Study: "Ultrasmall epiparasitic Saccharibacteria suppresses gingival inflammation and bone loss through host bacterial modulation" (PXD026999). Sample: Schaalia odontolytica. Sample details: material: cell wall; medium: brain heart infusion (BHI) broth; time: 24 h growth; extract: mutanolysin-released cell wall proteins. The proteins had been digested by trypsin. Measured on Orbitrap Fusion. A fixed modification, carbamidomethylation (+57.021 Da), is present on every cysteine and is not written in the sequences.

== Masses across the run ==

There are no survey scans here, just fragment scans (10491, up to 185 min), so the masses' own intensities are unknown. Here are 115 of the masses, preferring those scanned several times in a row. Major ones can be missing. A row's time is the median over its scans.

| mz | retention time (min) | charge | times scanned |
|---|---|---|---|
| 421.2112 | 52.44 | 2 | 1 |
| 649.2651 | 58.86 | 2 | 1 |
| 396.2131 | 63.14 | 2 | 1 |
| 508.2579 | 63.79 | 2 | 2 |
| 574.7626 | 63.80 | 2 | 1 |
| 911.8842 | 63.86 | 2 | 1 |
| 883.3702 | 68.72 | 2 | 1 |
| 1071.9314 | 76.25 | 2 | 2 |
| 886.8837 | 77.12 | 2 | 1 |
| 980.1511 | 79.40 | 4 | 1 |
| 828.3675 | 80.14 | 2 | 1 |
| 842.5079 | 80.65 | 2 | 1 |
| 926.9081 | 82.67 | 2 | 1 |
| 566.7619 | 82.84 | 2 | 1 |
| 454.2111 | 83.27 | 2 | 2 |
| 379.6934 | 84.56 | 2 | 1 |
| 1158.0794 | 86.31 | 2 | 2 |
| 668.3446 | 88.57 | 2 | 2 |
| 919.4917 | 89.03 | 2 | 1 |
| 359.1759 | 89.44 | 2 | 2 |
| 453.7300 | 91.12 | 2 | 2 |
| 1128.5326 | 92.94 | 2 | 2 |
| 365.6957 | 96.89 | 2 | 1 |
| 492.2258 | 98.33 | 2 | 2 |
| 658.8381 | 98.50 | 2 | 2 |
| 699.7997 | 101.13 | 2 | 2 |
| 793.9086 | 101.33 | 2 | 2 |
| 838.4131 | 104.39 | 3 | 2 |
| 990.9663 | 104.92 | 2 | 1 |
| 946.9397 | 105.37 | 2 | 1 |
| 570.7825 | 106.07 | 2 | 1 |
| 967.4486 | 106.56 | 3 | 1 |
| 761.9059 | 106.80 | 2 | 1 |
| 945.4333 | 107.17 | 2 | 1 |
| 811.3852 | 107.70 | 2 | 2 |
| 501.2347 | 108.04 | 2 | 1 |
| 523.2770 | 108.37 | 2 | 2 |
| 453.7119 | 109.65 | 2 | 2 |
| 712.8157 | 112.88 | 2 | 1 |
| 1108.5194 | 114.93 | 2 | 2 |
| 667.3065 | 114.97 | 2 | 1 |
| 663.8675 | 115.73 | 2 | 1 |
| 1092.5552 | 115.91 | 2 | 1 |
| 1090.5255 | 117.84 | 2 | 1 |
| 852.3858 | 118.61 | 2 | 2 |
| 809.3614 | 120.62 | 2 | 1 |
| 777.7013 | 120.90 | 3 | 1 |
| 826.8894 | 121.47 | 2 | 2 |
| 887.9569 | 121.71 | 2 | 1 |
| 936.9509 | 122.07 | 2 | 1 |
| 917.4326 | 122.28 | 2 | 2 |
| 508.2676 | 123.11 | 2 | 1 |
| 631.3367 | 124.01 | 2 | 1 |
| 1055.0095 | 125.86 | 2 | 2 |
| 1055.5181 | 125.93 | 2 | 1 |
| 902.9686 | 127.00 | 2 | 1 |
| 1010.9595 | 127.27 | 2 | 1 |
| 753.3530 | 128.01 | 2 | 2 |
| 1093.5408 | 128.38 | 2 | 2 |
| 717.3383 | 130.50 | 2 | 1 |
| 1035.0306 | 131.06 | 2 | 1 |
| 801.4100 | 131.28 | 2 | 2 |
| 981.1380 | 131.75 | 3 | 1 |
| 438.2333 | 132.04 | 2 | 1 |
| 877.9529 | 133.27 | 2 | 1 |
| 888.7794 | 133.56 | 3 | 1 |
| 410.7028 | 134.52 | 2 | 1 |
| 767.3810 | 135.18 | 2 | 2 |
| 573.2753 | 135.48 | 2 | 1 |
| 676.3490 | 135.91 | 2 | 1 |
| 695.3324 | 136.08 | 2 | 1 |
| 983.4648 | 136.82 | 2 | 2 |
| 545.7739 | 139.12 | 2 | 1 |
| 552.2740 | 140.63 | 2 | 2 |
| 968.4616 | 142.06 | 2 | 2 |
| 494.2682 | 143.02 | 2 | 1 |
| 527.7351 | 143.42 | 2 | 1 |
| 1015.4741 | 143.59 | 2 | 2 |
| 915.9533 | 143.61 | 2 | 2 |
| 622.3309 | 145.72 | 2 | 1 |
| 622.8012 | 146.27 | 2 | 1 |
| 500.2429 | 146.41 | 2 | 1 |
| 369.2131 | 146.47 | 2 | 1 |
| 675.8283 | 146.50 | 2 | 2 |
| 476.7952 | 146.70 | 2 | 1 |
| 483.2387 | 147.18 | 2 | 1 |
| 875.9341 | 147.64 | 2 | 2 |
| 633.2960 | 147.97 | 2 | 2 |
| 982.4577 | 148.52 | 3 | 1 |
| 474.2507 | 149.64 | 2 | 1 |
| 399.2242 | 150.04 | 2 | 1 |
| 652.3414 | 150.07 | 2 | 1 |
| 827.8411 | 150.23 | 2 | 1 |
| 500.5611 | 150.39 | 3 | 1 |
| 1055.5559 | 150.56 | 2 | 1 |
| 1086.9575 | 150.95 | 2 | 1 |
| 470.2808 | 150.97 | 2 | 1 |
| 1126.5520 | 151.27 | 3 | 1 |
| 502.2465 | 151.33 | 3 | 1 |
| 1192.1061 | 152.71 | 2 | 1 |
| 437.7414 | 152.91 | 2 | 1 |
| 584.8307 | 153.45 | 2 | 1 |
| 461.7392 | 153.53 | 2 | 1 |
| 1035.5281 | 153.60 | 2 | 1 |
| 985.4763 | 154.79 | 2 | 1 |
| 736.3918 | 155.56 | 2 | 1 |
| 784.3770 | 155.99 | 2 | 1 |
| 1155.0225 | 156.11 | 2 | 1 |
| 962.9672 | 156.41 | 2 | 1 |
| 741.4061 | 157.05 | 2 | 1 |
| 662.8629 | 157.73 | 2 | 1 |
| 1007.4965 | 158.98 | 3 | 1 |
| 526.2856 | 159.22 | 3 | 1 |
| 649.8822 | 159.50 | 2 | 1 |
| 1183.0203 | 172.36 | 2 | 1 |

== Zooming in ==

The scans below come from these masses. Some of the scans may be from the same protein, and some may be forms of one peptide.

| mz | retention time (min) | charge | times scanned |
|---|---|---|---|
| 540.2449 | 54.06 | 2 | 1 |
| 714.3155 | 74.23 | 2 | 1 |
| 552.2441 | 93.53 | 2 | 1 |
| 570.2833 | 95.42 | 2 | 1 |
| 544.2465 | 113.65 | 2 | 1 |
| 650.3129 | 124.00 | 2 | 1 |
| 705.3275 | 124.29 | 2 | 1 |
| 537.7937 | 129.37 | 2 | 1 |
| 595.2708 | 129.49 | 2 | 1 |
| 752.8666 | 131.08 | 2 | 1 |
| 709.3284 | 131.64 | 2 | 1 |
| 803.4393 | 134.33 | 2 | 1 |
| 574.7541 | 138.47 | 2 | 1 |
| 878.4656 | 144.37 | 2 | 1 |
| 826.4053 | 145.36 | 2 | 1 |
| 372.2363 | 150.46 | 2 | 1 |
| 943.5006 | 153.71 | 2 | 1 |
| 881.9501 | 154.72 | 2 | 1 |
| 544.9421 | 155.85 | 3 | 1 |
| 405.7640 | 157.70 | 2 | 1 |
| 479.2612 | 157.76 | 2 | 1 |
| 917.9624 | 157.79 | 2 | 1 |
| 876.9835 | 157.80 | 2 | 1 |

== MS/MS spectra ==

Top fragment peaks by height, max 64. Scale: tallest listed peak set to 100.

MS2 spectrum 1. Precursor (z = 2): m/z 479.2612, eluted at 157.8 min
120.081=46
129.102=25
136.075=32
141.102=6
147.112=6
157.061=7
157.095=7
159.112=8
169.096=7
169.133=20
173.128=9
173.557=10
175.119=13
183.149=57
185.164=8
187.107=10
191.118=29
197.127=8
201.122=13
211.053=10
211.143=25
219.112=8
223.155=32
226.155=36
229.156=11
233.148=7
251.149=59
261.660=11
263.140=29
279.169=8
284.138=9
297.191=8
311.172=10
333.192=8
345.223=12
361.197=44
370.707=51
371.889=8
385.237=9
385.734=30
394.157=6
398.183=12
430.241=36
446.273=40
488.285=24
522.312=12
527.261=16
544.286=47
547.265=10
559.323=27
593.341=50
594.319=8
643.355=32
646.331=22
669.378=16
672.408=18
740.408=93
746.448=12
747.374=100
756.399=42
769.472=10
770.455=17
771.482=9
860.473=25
Assigned peaks:
mz,ion
175.12,y1 +R
361.20,y2 +W
547.27,y4 +AD
646.33,y5 +V
747.37,y6 +T
860.47,y7 +L
211.14,b2 +PL
183.15,a2
ID: PLTVADWR [99%]

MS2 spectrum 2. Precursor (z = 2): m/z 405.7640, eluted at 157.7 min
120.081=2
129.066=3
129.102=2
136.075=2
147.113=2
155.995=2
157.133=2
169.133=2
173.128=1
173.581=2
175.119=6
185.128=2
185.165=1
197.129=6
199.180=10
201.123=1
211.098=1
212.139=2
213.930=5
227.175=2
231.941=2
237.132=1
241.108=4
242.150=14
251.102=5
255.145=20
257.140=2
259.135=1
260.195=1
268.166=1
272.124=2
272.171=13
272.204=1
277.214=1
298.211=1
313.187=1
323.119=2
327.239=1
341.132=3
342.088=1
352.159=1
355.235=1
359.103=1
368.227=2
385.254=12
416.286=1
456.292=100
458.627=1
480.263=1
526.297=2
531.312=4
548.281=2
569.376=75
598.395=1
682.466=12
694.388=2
Assigned peaks:
mz,ion
175.12,y1 +R
272.17,y2 +P
385.25,y3 +I
456.29,y4 +A
569.38,y5 +I
682.47,y6 +L
129.07,b2 +GA
242.15,b3 +L
355.24,b4 +I
255.15,y2-NH3
368.23,y3-NH3
327.24,a4
157.13,AL-CO internal
185.13,AL internal
199.18,LI-CO internal
227.18,LI internal
298.21,ALI internal
ID: GALIAIPR [95%]

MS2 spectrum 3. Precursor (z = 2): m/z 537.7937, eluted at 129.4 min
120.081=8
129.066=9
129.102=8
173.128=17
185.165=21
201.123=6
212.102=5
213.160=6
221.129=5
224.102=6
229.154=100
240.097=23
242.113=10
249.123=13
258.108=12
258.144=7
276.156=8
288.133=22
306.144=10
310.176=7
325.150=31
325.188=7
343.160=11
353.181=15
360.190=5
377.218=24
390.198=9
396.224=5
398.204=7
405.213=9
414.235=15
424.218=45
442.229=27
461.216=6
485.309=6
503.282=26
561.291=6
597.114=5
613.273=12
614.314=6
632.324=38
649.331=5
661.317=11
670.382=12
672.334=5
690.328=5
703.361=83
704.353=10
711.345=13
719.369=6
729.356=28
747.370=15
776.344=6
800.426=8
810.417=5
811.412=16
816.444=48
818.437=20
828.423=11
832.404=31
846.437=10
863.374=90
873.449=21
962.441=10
Assigned peaks:
mz,ion
229.15,y2 +PL
670.38,y7
249.12,b2 +FT
306.14,b3 +G
405.21,b4 +V
747.37,b8
846.44,b9 +V
288.13,b3-H2O
729.36,b8-H2O
828.42,b9-H2O
221.13,a2
377.22,a4
719.37,a8
818.44,a9
224.10,PGS-H2O internal
242.11,PGS internal
258.14,TGV internal
343.16,PGST internal
442.23,PGSTV internal
120.08,immonium F
ID: FTGVPGSTVPL [99%]

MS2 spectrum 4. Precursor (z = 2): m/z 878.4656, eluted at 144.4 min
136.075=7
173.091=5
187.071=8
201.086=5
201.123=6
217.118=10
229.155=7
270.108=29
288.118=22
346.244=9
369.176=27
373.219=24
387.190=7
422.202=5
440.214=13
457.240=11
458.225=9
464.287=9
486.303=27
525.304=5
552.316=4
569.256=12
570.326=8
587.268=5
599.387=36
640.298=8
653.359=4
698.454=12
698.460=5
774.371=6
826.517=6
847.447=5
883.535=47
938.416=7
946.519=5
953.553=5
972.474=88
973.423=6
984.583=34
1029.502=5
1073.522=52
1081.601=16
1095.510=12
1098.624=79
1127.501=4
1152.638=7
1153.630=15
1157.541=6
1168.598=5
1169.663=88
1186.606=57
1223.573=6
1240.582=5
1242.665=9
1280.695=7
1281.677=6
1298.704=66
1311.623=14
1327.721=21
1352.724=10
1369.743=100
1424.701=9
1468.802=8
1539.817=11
Assigned peaks:
mz,ion
774.37,y7
972.47,y9 +PT
1073.52,y10 +T
1186.61,y11 +L
457.24,b5
570.33,b6 +I
1168.60,y11-H2O
1281.68,y12-H2O
440.21,b5-NH3
552.32,b6-H2O
387.19,TPTS internal
ID: GGTQLILTPTPTSEGQR [90%]

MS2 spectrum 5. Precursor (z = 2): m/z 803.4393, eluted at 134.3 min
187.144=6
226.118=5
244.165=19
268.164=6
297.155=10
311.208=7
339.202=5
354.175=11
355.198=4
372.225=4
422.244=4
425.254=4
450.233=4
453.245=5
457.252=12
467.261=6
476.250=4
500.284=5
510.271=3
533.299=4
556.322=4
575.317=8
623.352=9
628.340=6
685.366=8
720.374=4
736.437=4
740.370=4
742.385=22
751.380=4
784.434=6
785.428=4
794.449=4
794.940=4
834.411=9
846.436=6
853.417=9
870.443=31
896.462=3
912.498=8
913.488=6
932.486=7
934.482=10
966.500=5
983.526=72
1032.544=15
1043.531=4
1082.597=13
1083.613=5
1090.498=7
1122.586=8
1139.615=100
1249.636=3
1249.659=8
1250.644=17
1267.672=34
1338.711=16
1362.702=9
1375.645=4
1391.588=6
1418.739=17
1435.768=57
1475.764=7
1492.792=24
Assigned peaks:
mz,ion
244.17,y2 +PK
372.23,y3 +Q
500.28,y4 +Q
628.34,y5 +Q
742.39,y6 +N
870.44,y7 +Q
983.53,y8 +L
1082.60,y9 +V
1139.62,y10 +G
1267.67,y11 +Q
1338.71,y12 +A
1435.77,y13 +P
1492.79,y14 +G
268.16,b3 +IGP
339.20,b4 +A
467.26,b5 +Q
623.35,b7 +GV
736.44,b8 +L
1362.70,b13
355.20,y3-NH3
853.42,y7-NH3
966.50,y8-NH3
1122.59,y10-NH3
1250.64,y11-NH3
1418.74,y13-NH3
1475.76,y14-NH3
450.23,b5-NH3
311.21,a4
226.12,QP internal
297.16,PAQ internal
354.18,QQP internal
453.25,PAQGV internal
ID: IGPAQGVLQNQQQPK [99%]

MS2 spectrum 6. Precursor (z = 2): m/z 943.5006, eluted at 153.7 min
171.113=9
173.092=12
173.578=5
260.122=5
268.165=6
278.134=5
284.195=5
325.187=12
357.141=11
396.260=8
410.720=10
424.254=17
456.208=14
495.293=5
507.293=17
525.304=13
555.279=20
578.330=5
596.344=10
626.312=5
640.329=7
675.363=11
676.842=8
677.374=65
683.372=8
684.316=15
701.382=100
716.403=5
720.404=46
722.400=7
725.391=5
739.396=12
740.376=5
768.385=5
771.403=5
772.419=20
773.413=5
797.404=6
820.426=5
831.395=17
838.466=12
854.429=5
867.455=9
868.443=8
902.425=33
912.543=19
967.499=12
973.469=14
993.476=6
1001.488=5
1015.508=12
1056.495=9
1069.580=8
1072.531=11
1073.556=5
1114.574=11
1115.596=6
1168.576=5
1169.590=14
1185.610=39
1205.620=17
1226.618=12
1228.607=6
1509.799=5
Assigned peaks:
mz,ion
278.13,y3 +TAS
701.38,y8
772.42,y9 +A
171.11,b2 +AV
284.20,b3 +L
525.30,b6 +PGS
640.33,b7 +D
739.40,b8 +V
838.47,b9 +V
967.50,b10 +E
1114.57,b11 +F
1185.61,b12 +A
1509.80,b16
260.12,y3-H2O
683.37,y8-H2O
507.29,b6-H2O
268.17,LPG internal
325.19,PGLG internal
357.14,PGSD internal
424.25,PGLGV internal
456.21,PGSDV internal
555.28,PGSDVV internal
ID: AVLPGSDVVEFAPGLGVTAS [99%]

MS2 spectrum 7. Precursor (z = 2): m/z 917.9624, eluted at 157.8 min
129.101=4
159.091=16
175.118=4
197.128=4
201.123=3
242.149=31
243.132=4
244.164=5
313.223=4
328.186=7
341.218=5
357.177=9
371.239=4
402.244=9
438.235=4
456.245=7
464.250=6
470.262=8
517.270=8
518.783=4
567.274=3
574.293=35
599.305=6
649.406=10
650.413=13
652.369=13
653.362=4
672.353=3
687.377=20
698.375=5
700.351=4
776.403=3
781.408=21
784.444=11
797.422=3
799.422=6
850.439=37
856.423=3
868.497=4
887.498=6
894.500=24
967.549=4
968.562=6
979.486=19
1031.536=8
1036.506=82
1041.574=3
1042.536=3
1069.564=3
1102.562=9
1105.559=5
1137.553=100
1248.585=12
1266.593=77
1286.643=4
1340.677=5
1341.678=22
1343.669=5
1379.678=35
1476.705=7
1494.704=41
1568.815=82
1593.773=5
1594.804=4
Assigned peaks:
mz,ion
175.12,y1 +R
402.24,y3 +QV
517.27,y4 +D
574.29,y5 +G
687.38,y6 +I
850.44,y7 +Y
979.49,y8 +E
1036.51,y9 +G
1137.55,y10 +T
1266.59,y11 +E
1379.68,y12 +L
1494.70,y13 +D
1593.77,y14 +V
242.15,b3 +GAL
341.22,b4 +V
456.25,b5 +D
698.38,b7 +LE
799.42,b8 +T
1248.59,y11-H2O
1476.71,y13-H2O
438.24,b5-H2O
781.41,b8-H2O
313.22,a4
243.13,LE internal
328.19,LVD internal
ID: GALVDLETGEYIGDQVR [99%]

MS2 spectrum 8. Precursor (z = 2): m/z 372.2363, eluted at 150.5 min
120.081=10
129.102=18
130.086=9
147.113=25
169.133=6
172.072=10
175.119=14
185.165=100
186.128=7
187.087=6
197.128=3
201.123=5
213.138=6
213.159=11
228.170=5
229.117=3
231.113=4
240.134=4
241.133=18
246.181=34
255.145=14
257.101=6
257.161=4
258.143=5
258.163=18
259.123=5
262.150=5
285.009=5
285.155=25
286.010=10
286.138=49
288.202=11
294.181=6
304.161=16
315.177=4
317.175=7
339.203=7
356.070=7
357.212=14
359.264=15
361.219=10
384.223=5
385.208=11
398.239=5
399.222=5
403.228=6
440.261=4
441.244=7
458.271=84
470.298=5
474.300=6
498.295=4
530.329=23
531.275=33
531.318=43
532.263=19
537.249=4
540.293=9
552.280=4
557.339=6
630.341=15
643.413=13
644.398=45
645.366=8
Assigned peaks:
mz,ion
147.11,y1 +K
246.18,y2 +V
359.26,y3 +L
644.40,y6 +ADV
286.14,b3 +VAD
385.21,b4 +V
498.30,b5 +L
129.10,y1-H2O
130.09,y1-NH3
228.17,y2-H2O
258.14,a3
357.21,a4
470.30,a5
399.22,ADVL internal
ID: VADVLVK [95%]

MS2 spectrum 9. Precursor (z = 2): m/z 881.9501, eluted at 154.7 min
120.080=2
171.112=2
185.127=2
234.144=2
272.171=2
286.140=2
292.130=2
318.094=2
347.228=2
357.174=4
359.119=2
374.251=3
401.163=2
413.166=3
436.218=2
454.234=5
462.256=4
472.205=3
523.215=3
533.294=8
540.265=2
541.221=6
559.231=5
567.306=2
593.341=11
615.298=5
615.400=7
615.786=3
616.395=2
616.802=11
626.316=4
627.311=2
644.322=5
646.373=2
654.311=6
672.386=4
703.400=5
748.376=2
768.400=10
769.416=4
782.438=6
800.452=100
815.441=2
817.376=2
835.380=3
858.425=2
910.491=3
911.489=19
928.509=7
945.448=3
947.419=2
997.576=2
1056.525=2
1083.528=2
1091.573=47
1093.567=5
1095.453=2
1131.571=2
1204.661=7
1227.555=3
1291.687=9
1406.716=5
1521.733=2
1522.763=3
Assigned peaks:
mz,ion
234.14,y2 +SK
347.23,y3 +L
462.26,y4 +D
533.29,y5 +A
646.37,y6 +L
703.40,y7 +G
800.45,y8 +P
928.51,y9 +Q
1091.57,y10 +Y
1204.66,y11 +I
1291.69,y12 +S
1406.72,y13 +D
1521.73,y14 +D
357.17,b4
472.21,b5 +D
559.23,b6 +S
835.38,b8 +IY
782.44,y8-H2O
910.49,y9-H2O
911.49,y9-NH3
541.22,b6-H2O
654.31,b7-H2O
817.38,b8-H2O
171.11,GI internal
185.13,LA internal
286.14,GID internal
292.13,YQ internal
318.09,DDS internal
401.16,GIDD internal
ID: AGIDDSIYQPGLADLSK [99%]

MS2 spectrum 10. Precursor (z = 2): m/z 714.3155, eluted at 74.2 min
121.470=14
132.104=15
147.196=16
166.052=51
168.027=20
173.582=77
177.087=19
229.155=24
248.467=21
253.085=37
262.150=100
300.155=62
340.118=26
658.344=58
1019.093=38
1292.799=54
Assigned peaks:
mz,ion
166.05,y1 +M[Oxidation]
253.09,y2 +S
340.12,y3 +S
300.16,b3 +IDA
ID: IDASGVSESEISSM[Oxidation] [85%]

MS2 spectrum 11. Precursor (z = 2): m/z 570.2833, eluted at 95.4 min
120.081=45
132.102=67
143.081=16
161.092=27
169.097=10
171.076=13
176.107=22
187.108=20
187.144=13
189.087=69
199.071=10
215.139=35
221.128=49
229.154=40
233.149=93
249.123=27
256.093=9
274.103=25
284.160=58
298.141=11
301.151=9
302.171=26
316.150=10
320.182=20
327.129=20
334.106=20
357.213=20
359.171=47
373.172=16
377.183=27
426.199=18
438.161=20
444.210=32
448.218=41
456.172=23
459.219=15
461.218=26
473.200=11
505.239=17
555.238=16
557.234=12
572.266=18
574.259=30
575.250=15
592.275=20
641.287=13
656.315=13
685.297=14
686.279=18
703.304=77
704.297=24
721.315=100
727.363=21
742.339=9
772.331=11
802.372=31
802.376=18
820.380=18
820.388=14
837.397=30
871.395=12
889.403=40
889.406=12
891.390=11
Assigned peaks:
mz,ion
132.10,y1 +L
233.15,y2 +T
320.18,y3 +S
249.12,b2 +FT
377.18,b3 +Q
448.22,b4 +A
505.24,b5 +G
592.28,b6 +S
721.32,b7 +E
820.38,b8 +V
215.14,y2-H2O
302.17,y3-H2O
359.17,b3-H2O
574.26,b6-H2O
575.25,b6-NH3
703.30,b7-H2O
704.30,b7-NH3
802.37,b8-H2O
889.41,b9-H2O
221.13,a2
161.09,ST-CO internal
169.10,VS-H2O internal
171.08,ST-H2O internal
187.11,VS internal
189.09,ST internal
256.09,GSE-H2O internal
274.10,GSE internal
298.14,SEV-H2O internal
301.15,TQA internal
316.15,SEV internal
373.17,GSEV internal
120.08,immonium F
ID: FTQAGSEVSTL [99%]

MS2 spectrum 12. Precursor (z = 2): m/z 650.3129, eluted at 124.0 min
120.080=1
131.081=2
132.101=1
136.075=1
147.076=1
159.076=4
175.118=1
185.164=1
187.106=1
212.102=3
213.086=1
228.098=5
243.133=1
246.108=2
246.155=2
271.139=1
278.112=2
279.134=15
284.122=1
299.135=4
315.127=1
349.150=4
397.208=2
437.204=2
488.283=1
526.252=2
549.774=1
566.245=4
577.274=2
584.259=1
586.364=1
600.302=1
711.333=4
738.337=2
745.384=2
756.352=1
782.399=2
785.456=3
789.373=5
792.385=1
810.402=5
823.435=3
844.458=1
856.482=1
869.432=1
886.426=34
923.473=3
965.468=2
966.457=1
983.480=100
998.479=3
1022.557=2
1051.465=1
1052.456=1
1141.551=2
Assigned peaks:
mz,ion
175.12,y1 +R
246.16,y2 +A
488.28,y4 +LE
789.37,y7 +GED
886.43,y8 +P
983.48,y9 +P
1141.55,y11 +SA
159.08,b2 +SA
246.11,b3 +S
965.47,y9-H2O
966.46,y9-NH3
228.10,b3-H2O
299.14,b4-H2O
131.08,a2
243.13,LE internal
284.12,PGE internal
ID: SASAPPGEDLEAR [99%]

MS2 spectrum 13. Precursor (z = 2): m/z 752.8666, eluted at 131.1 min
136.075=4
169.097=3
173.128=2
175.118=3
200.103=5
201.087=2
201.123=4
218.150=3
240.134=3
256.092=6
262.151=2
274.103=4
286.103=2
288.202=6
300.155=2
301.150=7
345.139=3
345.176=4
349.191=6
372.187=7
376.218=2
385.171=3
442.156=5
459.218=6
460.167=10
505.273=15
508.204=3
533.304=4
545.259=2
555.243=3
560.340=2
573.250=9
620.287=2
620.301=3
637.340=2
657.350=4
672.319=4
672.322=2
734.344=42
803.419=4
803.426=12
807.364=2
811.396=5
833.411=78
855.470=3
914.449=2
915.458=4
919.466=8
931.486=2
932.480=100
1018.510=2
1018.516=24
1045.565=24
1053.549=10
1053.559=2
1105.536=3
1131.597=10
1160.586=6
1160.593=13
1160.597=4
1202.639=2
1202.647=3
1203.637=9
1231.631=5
Assigned peaks:
mz,ion
175.12,y1 +R
262.15,y2 +S
505.27,y5 +SGV
620.30,y6 +D
734.34,y7 +N
833.41,y8 +V
932.48,y9 +V
1045.57,y10 +I
1160.59,y11 +D
1231.63,y12 +A
274.10,b3 +GSE
345.14,b4 +A
460.17,b5 +D
573.25,b6 +I
672.32,b7 +V
915.46,y9-NH3
672.32,y13-NH3 2+
256.09,b3-H2O
442.16,b5-H2O
555.24,b6-H2O
545.26,a6
201.09,EA internal
300.16,ADI internal
ID: GSEADIVVNDSGVSR [99%]

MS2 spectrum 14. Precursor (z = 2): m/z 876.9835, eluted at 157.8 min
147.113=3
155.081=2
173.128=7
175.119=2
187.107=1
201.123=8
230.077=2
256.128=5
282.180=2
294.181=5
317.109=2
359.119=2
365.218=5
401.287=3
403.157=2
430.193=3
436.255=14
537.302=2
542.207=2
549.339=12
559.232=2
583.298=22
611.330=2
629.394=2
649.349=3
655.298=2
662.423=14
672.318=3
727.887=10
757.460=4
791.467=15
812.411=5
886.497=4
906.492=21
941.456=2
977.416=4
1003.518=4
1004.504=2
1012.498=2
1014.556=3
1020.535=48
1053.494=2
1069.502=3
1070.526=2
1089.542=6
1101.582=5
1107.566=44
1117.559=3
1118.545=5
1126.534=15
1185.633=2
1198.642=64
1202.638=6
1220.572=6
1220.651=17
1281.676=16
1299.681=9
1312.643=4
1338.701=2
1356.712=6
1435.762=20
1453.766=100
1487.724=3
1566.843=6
Assigned peaks:
mz,ion
175.12,y1 +R
401.29,y3 +LI
629.39,y5 +LD
757.46,y6 +Q
886.50,y7 +E
1014.56,y8 +Q
1101.58,y9 +S
1198.64,y10 +P
1299.68,y11 +T
1356.71,y12 +G
1453.77,y13 +P
1566.84,y14 +I
187.11,b2 +VS
1281.68,y11-H2O
1338.70,y12-H2O
1435.76,y13-H2O
282.18,b3-H2O
436.26,b5-H2O
537.30,b6-H2O
155.08,PG internal
173.13,SI-CO internal
201.12,SI internal
256.13,PGT internal
ID: VSIPGTPSQEQLDLIR [99%]

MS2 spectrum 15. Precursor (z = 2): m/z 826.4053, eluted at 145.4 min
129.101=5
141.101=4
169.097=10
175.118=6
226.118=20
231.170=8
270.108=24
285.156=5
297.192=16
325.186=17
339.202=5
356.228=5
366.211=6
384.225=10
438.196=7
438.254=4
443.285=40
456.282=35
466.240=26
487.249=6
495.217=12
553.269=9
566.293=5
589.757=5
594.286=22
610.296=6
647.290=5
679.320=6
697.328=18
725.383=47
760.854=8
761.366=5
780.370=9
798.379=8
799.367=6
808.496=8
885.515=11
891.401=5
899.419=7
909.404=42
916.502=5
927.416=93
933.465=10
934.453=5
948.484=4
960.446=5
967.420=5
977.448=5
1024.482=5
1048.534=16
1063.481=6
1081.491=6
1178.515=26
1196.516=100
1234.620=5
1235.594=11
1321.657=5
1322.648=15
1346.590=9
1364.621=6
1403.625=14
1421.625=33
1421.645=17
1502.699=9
Assigned peaks:
mz,ion
231.17,y2 +VL
456.28,y5 +PAG
725.38,y8 +PGD
466.24,b5
553.27,b6 +S
610.30,b7 +G
697.33,b8 +S
798.38,b9 +T
927.42,b10 +E
1024.48,b11 +P
1081.49,b12 +G
1196.52,b13 +D
647.29,b14 2+ +P
1364.62,b15 +A
1421.63,b16 +G
760.85,b17 2+ +V
679.32,b8-H2O
780.37,b9-H2O
909.40,b10-H2O
1063.48,b12-H2O
1178.52,b13-H2O
589.76,b13-H2O 2+
1346.59,b15-H2O
1403.63,b16-H2O
1502.70,b17-H2O
899.42,a10
141.10,PA-CO internal
169.10,PA internal
226.12,PAG internal
270.11,PGD internal
325.19,PAGV internal
438.20,PGDPA internal
495.22,PGDPAG internal
ID: GATHVSGSTEPGDPAGVL [90%]

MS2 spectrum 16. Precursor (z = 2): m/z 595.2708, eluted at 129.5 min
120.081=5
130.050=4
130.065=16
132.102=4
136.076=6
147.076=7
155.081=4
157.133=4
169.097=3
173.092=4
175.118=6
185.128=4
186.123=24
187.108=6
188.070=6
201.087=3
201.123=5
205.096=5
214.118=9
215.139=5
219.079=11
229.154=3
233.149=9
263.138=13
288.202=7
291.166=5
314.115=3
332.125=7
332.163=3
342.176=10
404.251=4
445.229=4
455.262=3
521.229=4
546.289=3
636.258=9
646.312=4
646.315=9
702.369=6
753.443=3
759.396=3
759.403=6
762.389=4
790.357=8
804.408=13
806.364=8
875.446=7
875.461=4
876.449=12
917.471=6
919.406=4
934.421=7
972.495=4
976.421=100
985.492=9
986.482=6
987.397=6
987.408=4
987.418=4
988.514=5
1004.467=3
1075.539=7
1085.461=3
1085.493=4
Assigned peaks:
mz,ion
175.12,y1 +R
288.20,y2 +I
546.29,y4 +EE
790.36,y6 +ED
919.41,y7 +E
976.42,y8 +G
214.12,b2 +NV
186.12,a2
ID: NVGEEDEEIR [99%]

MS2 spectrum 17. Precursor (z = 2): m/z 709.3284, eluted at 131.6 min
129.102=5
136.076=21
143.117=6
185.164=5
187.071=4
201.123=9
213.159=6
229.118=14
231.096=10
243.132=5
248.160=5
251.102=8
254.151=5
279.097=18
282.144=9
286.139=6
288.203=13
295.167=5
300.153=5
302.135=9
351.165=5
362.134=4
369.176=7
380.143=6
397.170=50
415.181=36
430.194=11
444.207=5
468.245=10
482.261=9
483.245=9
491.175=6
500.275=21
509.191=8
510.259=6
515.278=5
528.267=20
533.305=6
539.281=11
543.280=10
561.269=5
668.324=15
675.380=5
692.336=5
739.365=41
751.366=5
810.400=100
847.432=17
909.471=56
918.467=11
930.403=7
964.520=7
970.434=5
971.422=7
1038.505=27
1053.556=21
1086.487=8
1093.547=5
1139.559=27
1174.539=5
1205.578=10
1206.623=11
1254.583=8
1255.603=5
Assigned peaks:
mz,ion
248.16,y2 +TK
468.25,y4 +GY
539.28,y5 +A
668.32,y6 +E
739.37,y7 +A
810.40,y8 +A
909.47,y9 +V
1038.51,y10 +E
1139.56,y11 +T
1254.58,y12 +D
279.10,b2 +YD
380.14,b3 +T
509.19,b4 +E
129.10,y1-H2O
362.13,b3-H2O
491.18,b4-H2O
251.10,a2
201.12,EV-CO internal
229.12,EV internal
231.10,TE internal
282.14,EVA-H2O internal
300.15,EVA internal
136.08,immonium Y
ID: YDTEVAAEAGYTK [99%]

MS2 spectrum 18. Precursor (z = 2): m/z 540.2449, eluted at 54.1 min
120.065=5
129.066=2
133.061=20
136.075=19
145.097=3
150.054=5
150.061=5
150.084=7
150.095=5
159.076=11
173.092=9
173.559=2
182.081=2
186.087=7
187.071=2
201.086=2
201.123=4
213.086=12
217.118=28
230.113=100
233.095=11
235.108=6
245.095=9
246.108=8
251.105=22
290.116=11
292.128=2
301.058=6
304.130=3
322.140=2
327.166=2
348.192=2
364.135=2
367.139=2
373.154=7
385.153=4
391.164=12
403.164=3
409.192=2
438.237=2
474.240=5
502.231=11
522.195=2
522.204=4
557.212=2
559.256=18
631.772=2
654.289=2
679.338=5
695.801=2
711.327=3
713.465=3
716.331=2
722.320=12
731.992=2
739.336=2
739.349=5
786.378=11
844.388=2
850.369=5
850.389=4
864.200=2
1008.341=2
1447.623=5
Assigned peaks:
mz,ion
133.06,y1 +N
230.11,y2 +P
245.10,b2 +M[Oxidation]P
403.16,b4 +SA
502.23,b5 +V
559.26,b6 +G
722.32,b7 +Y
850.37,b8 +Q
213.09,y2-NH3
385.15,b4-H2O
438.24,b5-CH4SO
786.38,b8-CH4SO
304.13,a3
474.24,a5
159.08,SA internal
292.13,YQ internal
136.08,immonium Y
ID: M[Oxidation]PSAVGYQPN [99%]

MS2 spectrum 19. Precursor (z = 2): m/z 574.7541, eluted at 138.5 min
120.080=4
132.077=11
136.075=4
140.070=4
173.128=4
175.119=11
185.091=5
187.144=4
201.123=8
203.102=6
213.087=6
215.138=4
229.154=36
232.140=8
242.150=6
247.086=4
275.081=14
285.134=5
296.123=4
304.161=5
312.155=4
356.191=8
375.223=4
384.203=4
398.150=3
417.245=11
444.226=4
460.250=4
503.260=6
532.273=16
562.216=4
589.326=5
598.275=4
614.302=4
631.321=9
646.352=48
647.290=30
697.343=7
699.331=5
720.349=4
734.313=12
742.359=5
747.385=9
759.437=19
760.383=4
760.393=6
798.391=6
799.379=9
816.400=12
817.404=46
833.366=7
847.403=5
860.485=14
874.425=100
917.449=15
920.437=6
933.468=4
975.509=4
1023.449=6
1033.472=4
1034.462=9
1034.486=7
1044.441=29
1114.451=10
Assigned peaks:
mz,ion
175.12,y1 +R
304.16,y2 +E
417.25,y3 +L
532.27,y4 +D
760.38,y6 +ID
817.40,y7 +G
874.43,y8 +G
1034.46,y9 +C
275.08,b2 +NC
247.09,a2
ID: NCGGIDDLER [99%]

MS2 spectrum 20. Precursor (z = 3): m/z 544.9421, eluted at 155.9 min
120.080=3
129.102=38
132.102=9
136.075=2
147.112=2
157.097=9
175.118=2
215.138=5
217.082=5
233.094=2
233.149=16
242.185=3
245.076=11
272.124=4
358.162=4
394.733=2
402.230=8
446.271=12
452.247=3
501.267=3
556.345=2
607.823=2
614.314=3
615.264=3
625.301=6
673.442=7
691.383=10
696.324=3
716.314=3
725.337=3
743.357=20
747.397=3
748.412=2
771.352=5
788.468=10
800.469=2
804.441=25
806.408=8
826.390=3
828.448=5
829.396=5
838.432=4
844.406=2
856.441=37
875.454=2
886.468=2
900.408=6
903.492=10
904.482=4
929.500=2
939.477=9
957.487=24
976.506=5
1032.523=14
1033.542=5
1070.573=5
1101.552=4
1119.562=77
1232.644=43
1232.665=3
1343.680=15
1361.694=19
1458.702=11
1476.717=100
Assigned peaks:
mz,ion
175.12,y1 +R
446.27,y4 +TVA
673.44,y6 +KV
788.47,y7 +D
394.73,y7 2+
903.49,y8 +D
452.25,y8 2+
1032.52,y9 +E
1119.56,y10 +S
1232.64,y11 +L
1361.69,y12 +E
1476.72,y13 +D
157.10,b2 +GV
272.12,b3 +D
1458.70,b14
886.47,y8-NH3
1101.55,y10-H2O
607.82,y11-H2O 2+
1343.68,y12-H2O
129.10,a2
217.08,SE internal
245.08,DE internal
358.16,DEL internal
ID: GVDELSEDDKVTVAR [99%]

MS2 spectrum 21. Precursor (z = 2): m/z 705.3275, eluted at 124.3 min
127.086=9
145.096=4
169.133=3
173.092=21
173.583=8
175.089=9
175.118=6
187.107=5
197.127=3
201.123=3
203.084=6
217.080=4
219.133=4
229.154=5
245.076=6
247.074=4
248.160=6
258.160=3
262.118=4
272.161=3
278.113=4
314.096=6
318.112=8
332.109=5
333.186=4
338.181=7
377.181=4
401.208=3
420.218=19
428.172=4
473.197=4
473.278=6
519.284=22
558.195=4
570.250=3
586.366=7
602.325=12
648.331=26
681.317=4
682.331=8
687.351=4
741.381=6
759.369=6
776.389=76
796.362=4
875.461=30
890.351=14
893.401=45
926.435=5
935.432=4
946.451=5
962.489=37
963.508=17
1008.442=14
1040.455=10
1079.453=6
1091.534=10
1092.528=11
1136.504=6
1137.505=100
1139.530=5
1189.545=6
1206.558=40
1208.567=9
Assigned peaks:
mz,ion
175.12,y1 +R
333.19,y3 +AS
420.22,y4 +S
519.28,y5 +V
648.33,y6 +E
776.39,y7 +Q
875.46,y8 +V
962.49,y9 +S
1091.53,y10 +E
1206.56,y11 +D
203.08,b2 +AM
318.11,b3 +D
890.35,b8
759.37,y7-NH3
1189.55,y11-NH3
175.09,a2
187.11,SV internal
217.08,ES internal
245.08,DE internal
247.07,MD internal
314.10,DES-H2O internal
332.11,DES internal
ID: AMDESVQEVSASR at M+1 [99%]

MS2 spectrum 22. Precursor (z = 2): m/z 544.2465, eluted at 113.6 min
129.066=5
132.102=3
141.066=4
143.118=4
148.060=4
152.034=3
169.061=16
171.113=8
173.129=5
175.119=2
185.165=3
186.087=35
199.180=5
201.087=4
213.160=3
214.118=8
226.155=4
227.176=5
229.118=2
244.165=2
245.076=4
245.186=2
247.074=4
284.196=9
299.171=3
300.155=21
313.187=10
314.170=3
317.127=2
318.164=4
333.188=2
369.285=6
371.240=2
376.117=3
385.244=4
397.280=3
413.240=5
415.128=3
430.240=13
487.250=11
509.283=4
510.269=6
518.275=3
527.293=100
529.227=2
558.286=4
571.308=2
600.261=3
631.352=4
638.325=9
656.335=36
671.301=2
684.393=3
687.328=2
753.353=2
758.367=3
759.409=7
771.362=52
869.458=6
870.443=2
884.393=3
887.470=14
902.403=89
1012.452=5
Assigned peaks:
mz,ion
175.12,y1 +R
333.19,y3 +GT
430.24,y4 +P
527.29,y5 +P
656.34,y6 +E
771.36,y7 +D
902.40,y8 +M
186.09,b2 +GQ
317.13,b3 +M
509.28,y5-H2O
510.27,y5-NH3
638.33,y6-H2O
753.35,y7-H2O
884.39,y8-H2O
1012.45,y9-H2O
169.06,b2-NH3
415.13,b4-NH3
245.08,DE internal
247.07,MD internal
376.12,MDE internal
ID: GQMDEPPGTR [99%]

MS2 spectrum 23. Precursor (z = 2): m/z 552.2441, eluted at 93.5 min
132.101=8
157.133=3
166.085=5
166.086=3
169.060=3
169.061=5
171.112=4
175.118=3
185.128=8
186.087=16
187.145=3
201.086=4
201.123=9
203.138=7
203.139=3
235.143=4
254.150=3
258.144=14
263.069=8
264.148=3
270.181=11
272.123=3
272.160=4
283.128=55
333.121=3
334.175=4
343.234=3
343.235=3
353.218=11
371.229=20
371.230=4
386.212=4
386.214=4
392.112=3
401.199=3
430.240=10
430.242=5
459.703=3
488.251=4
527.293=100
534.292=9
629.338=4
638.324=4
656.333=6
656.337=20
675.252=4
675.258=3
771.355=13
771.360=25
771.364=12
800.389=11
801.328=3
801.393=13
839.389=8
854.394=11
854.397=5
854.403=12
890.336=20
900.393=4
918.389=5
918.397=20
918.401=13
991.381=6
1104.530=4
Relative to scan 22, the neutral mass is about 16.00 Da heavier. Recurring here: scan 22's b2, y1, y4, y5, y6 and y7. Moved by the same mass: that scan's b3 to 333.12, y8 to 918.40.
Assigned peaks:
mz,ion
175.12,y1 +R
430.24,y4 +PGT
527.29,y5 +P
264.15,y5 2+
656.34,y6 +E
771.36,y7 +D
918.40,y8 +M[Oxidation]
459.70,y8 2+
186.09,b2 +GQ
333.12,b3 +M[Oxidation]
638.32,y6-H2O
854.40,y8-CH4SO
900.39,y8-H2O
169.06,b2-NH3
392.11,M[Oxidation]DE internal
ID: GQM[Oxidation]DEPPGTR [99%]

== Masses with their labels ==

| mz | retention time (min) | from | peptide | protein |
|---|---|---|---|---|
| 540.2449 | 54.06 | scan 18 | M[Oxidation]PSAVGYQPN | atpD |
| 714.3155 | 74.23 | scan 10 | IDASGVSESEISSM[Oxidation] | secD |
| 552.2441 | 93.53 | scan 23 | GQM[Oxidation]DEPPGTR | atpD |
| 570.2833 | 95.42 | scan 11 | FTQAGSEVSTL | atpD |
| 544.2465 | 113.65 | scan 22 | GQMDEPPGTR | atpD |
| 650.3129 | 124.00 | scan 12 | SASAPPGEDLEAR | beta-galactosidase (A0A0V8RZI0) |
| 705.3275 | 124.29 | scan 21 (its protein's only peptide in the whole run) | AMDESVQEVSASR at M+1 | FHA domain-containing protein (A0A0V8RZ81) (rests on one peptide) |
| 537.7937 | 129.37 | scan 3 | FTGVPGSTVPL | atpD |
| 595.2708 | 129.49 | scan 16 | NVGEEDEEIR | beta-galactosidase (A0A0V8RZI0) |
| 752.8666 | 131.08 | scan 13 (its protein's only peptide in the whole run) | GSEADIVVNDSGVSR | FHA domain-containing protein (A0A0V8RZ81) (rests on one peptide) |
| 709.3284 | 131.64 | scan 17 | YDTEVAAEAGYTK | Sugar-binding protein (A0A0V8S0A4) |
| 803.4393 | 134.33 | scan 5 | IGPAQGVLQNQQQPK | secD |
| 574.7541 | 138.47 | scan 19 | NCGGIDDLER | atpD |
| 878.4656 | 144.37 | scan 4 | GGTQLILTPTPTSEGQR | secD |
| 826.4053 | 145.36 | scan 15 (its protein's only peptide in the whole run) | GATHVSGSTEPGDPAGVL | Universal stress protein (A0A0V8RY86) (rests on one peptide) |
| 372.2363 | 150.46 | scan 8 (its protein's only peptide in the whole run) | VADVLVK | Carbohydrate kinase (A0A2I1HY64) (rests on one peptide) |
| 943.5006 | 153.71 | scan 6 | AVLPGSDVVEFAPGLGVTAS | Methyltransferase (A0A0V8RXU9) |
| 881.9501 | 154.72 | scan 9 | AGIDDSIYQPGLADLSK | Sugar-binding protein (A0A0V8S0A4) |
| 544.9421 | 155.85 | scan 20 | GVDELSEDDKVTVAR | atpD |
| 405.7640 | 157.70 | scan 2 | GALIAIPR | Amino acid ABC transporter permease (A0A0V8RZA0) |
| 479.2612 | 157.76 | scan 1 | PLTVADWR | Methyltransferase (A0A0V8RXU9) |
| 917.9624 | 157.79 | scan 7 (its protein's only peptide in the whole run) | GALVDLETGEYIGDQVR | ROK family protein (A0A2I1I0C7) (rests on one peptide) |
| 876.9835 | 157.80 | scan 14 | VSIPGTPSQEQLDLIR | secD |

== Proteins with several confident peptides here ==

- Scans 1 and 6: 2 peptides of Methyltransferase (APY09_00635, A0A0V8RXU9). These scans cover residues 51-70 and 186-193 of its 273 residues.
- Scans 3, 11, 18, 19, 20, 22 and 23: 6 peptides of ATP synthase subunit beta (atpD, A0A0V8RSR2). These scans cover residues 225-234, 266-276, 280-289, 397-411, 429-439 and 464-473 of its 482 residues.
- Scans 4, 5, 10 and 14: 4 peptides of Protein translocase subunit SecD (secD, A0A0V8RR60). These scans cover residues 47-63, 81-94, 101-116 and 129-143 of its 654 residues.
- Scans 9 and 17: 2 peptides of Sugar-binding protein (APY09_04500, A0A0V8S0A4). These scans cover residues 124-140 and 159-171 of its 452 residues.
- Scans 12 and 16: 2 peptides of beta-galactosidase (APY09_03700, A0A0V8RZI0). These scans cover residues 245-257 and 407-416 of its 539 residues.
- Scans 13 and 21: 2 peptides of FHA domain-containing protein (APY09_03170, A0A0V8RZ81). These scans cover residues 39-51 and 160-174 of its 233 residues.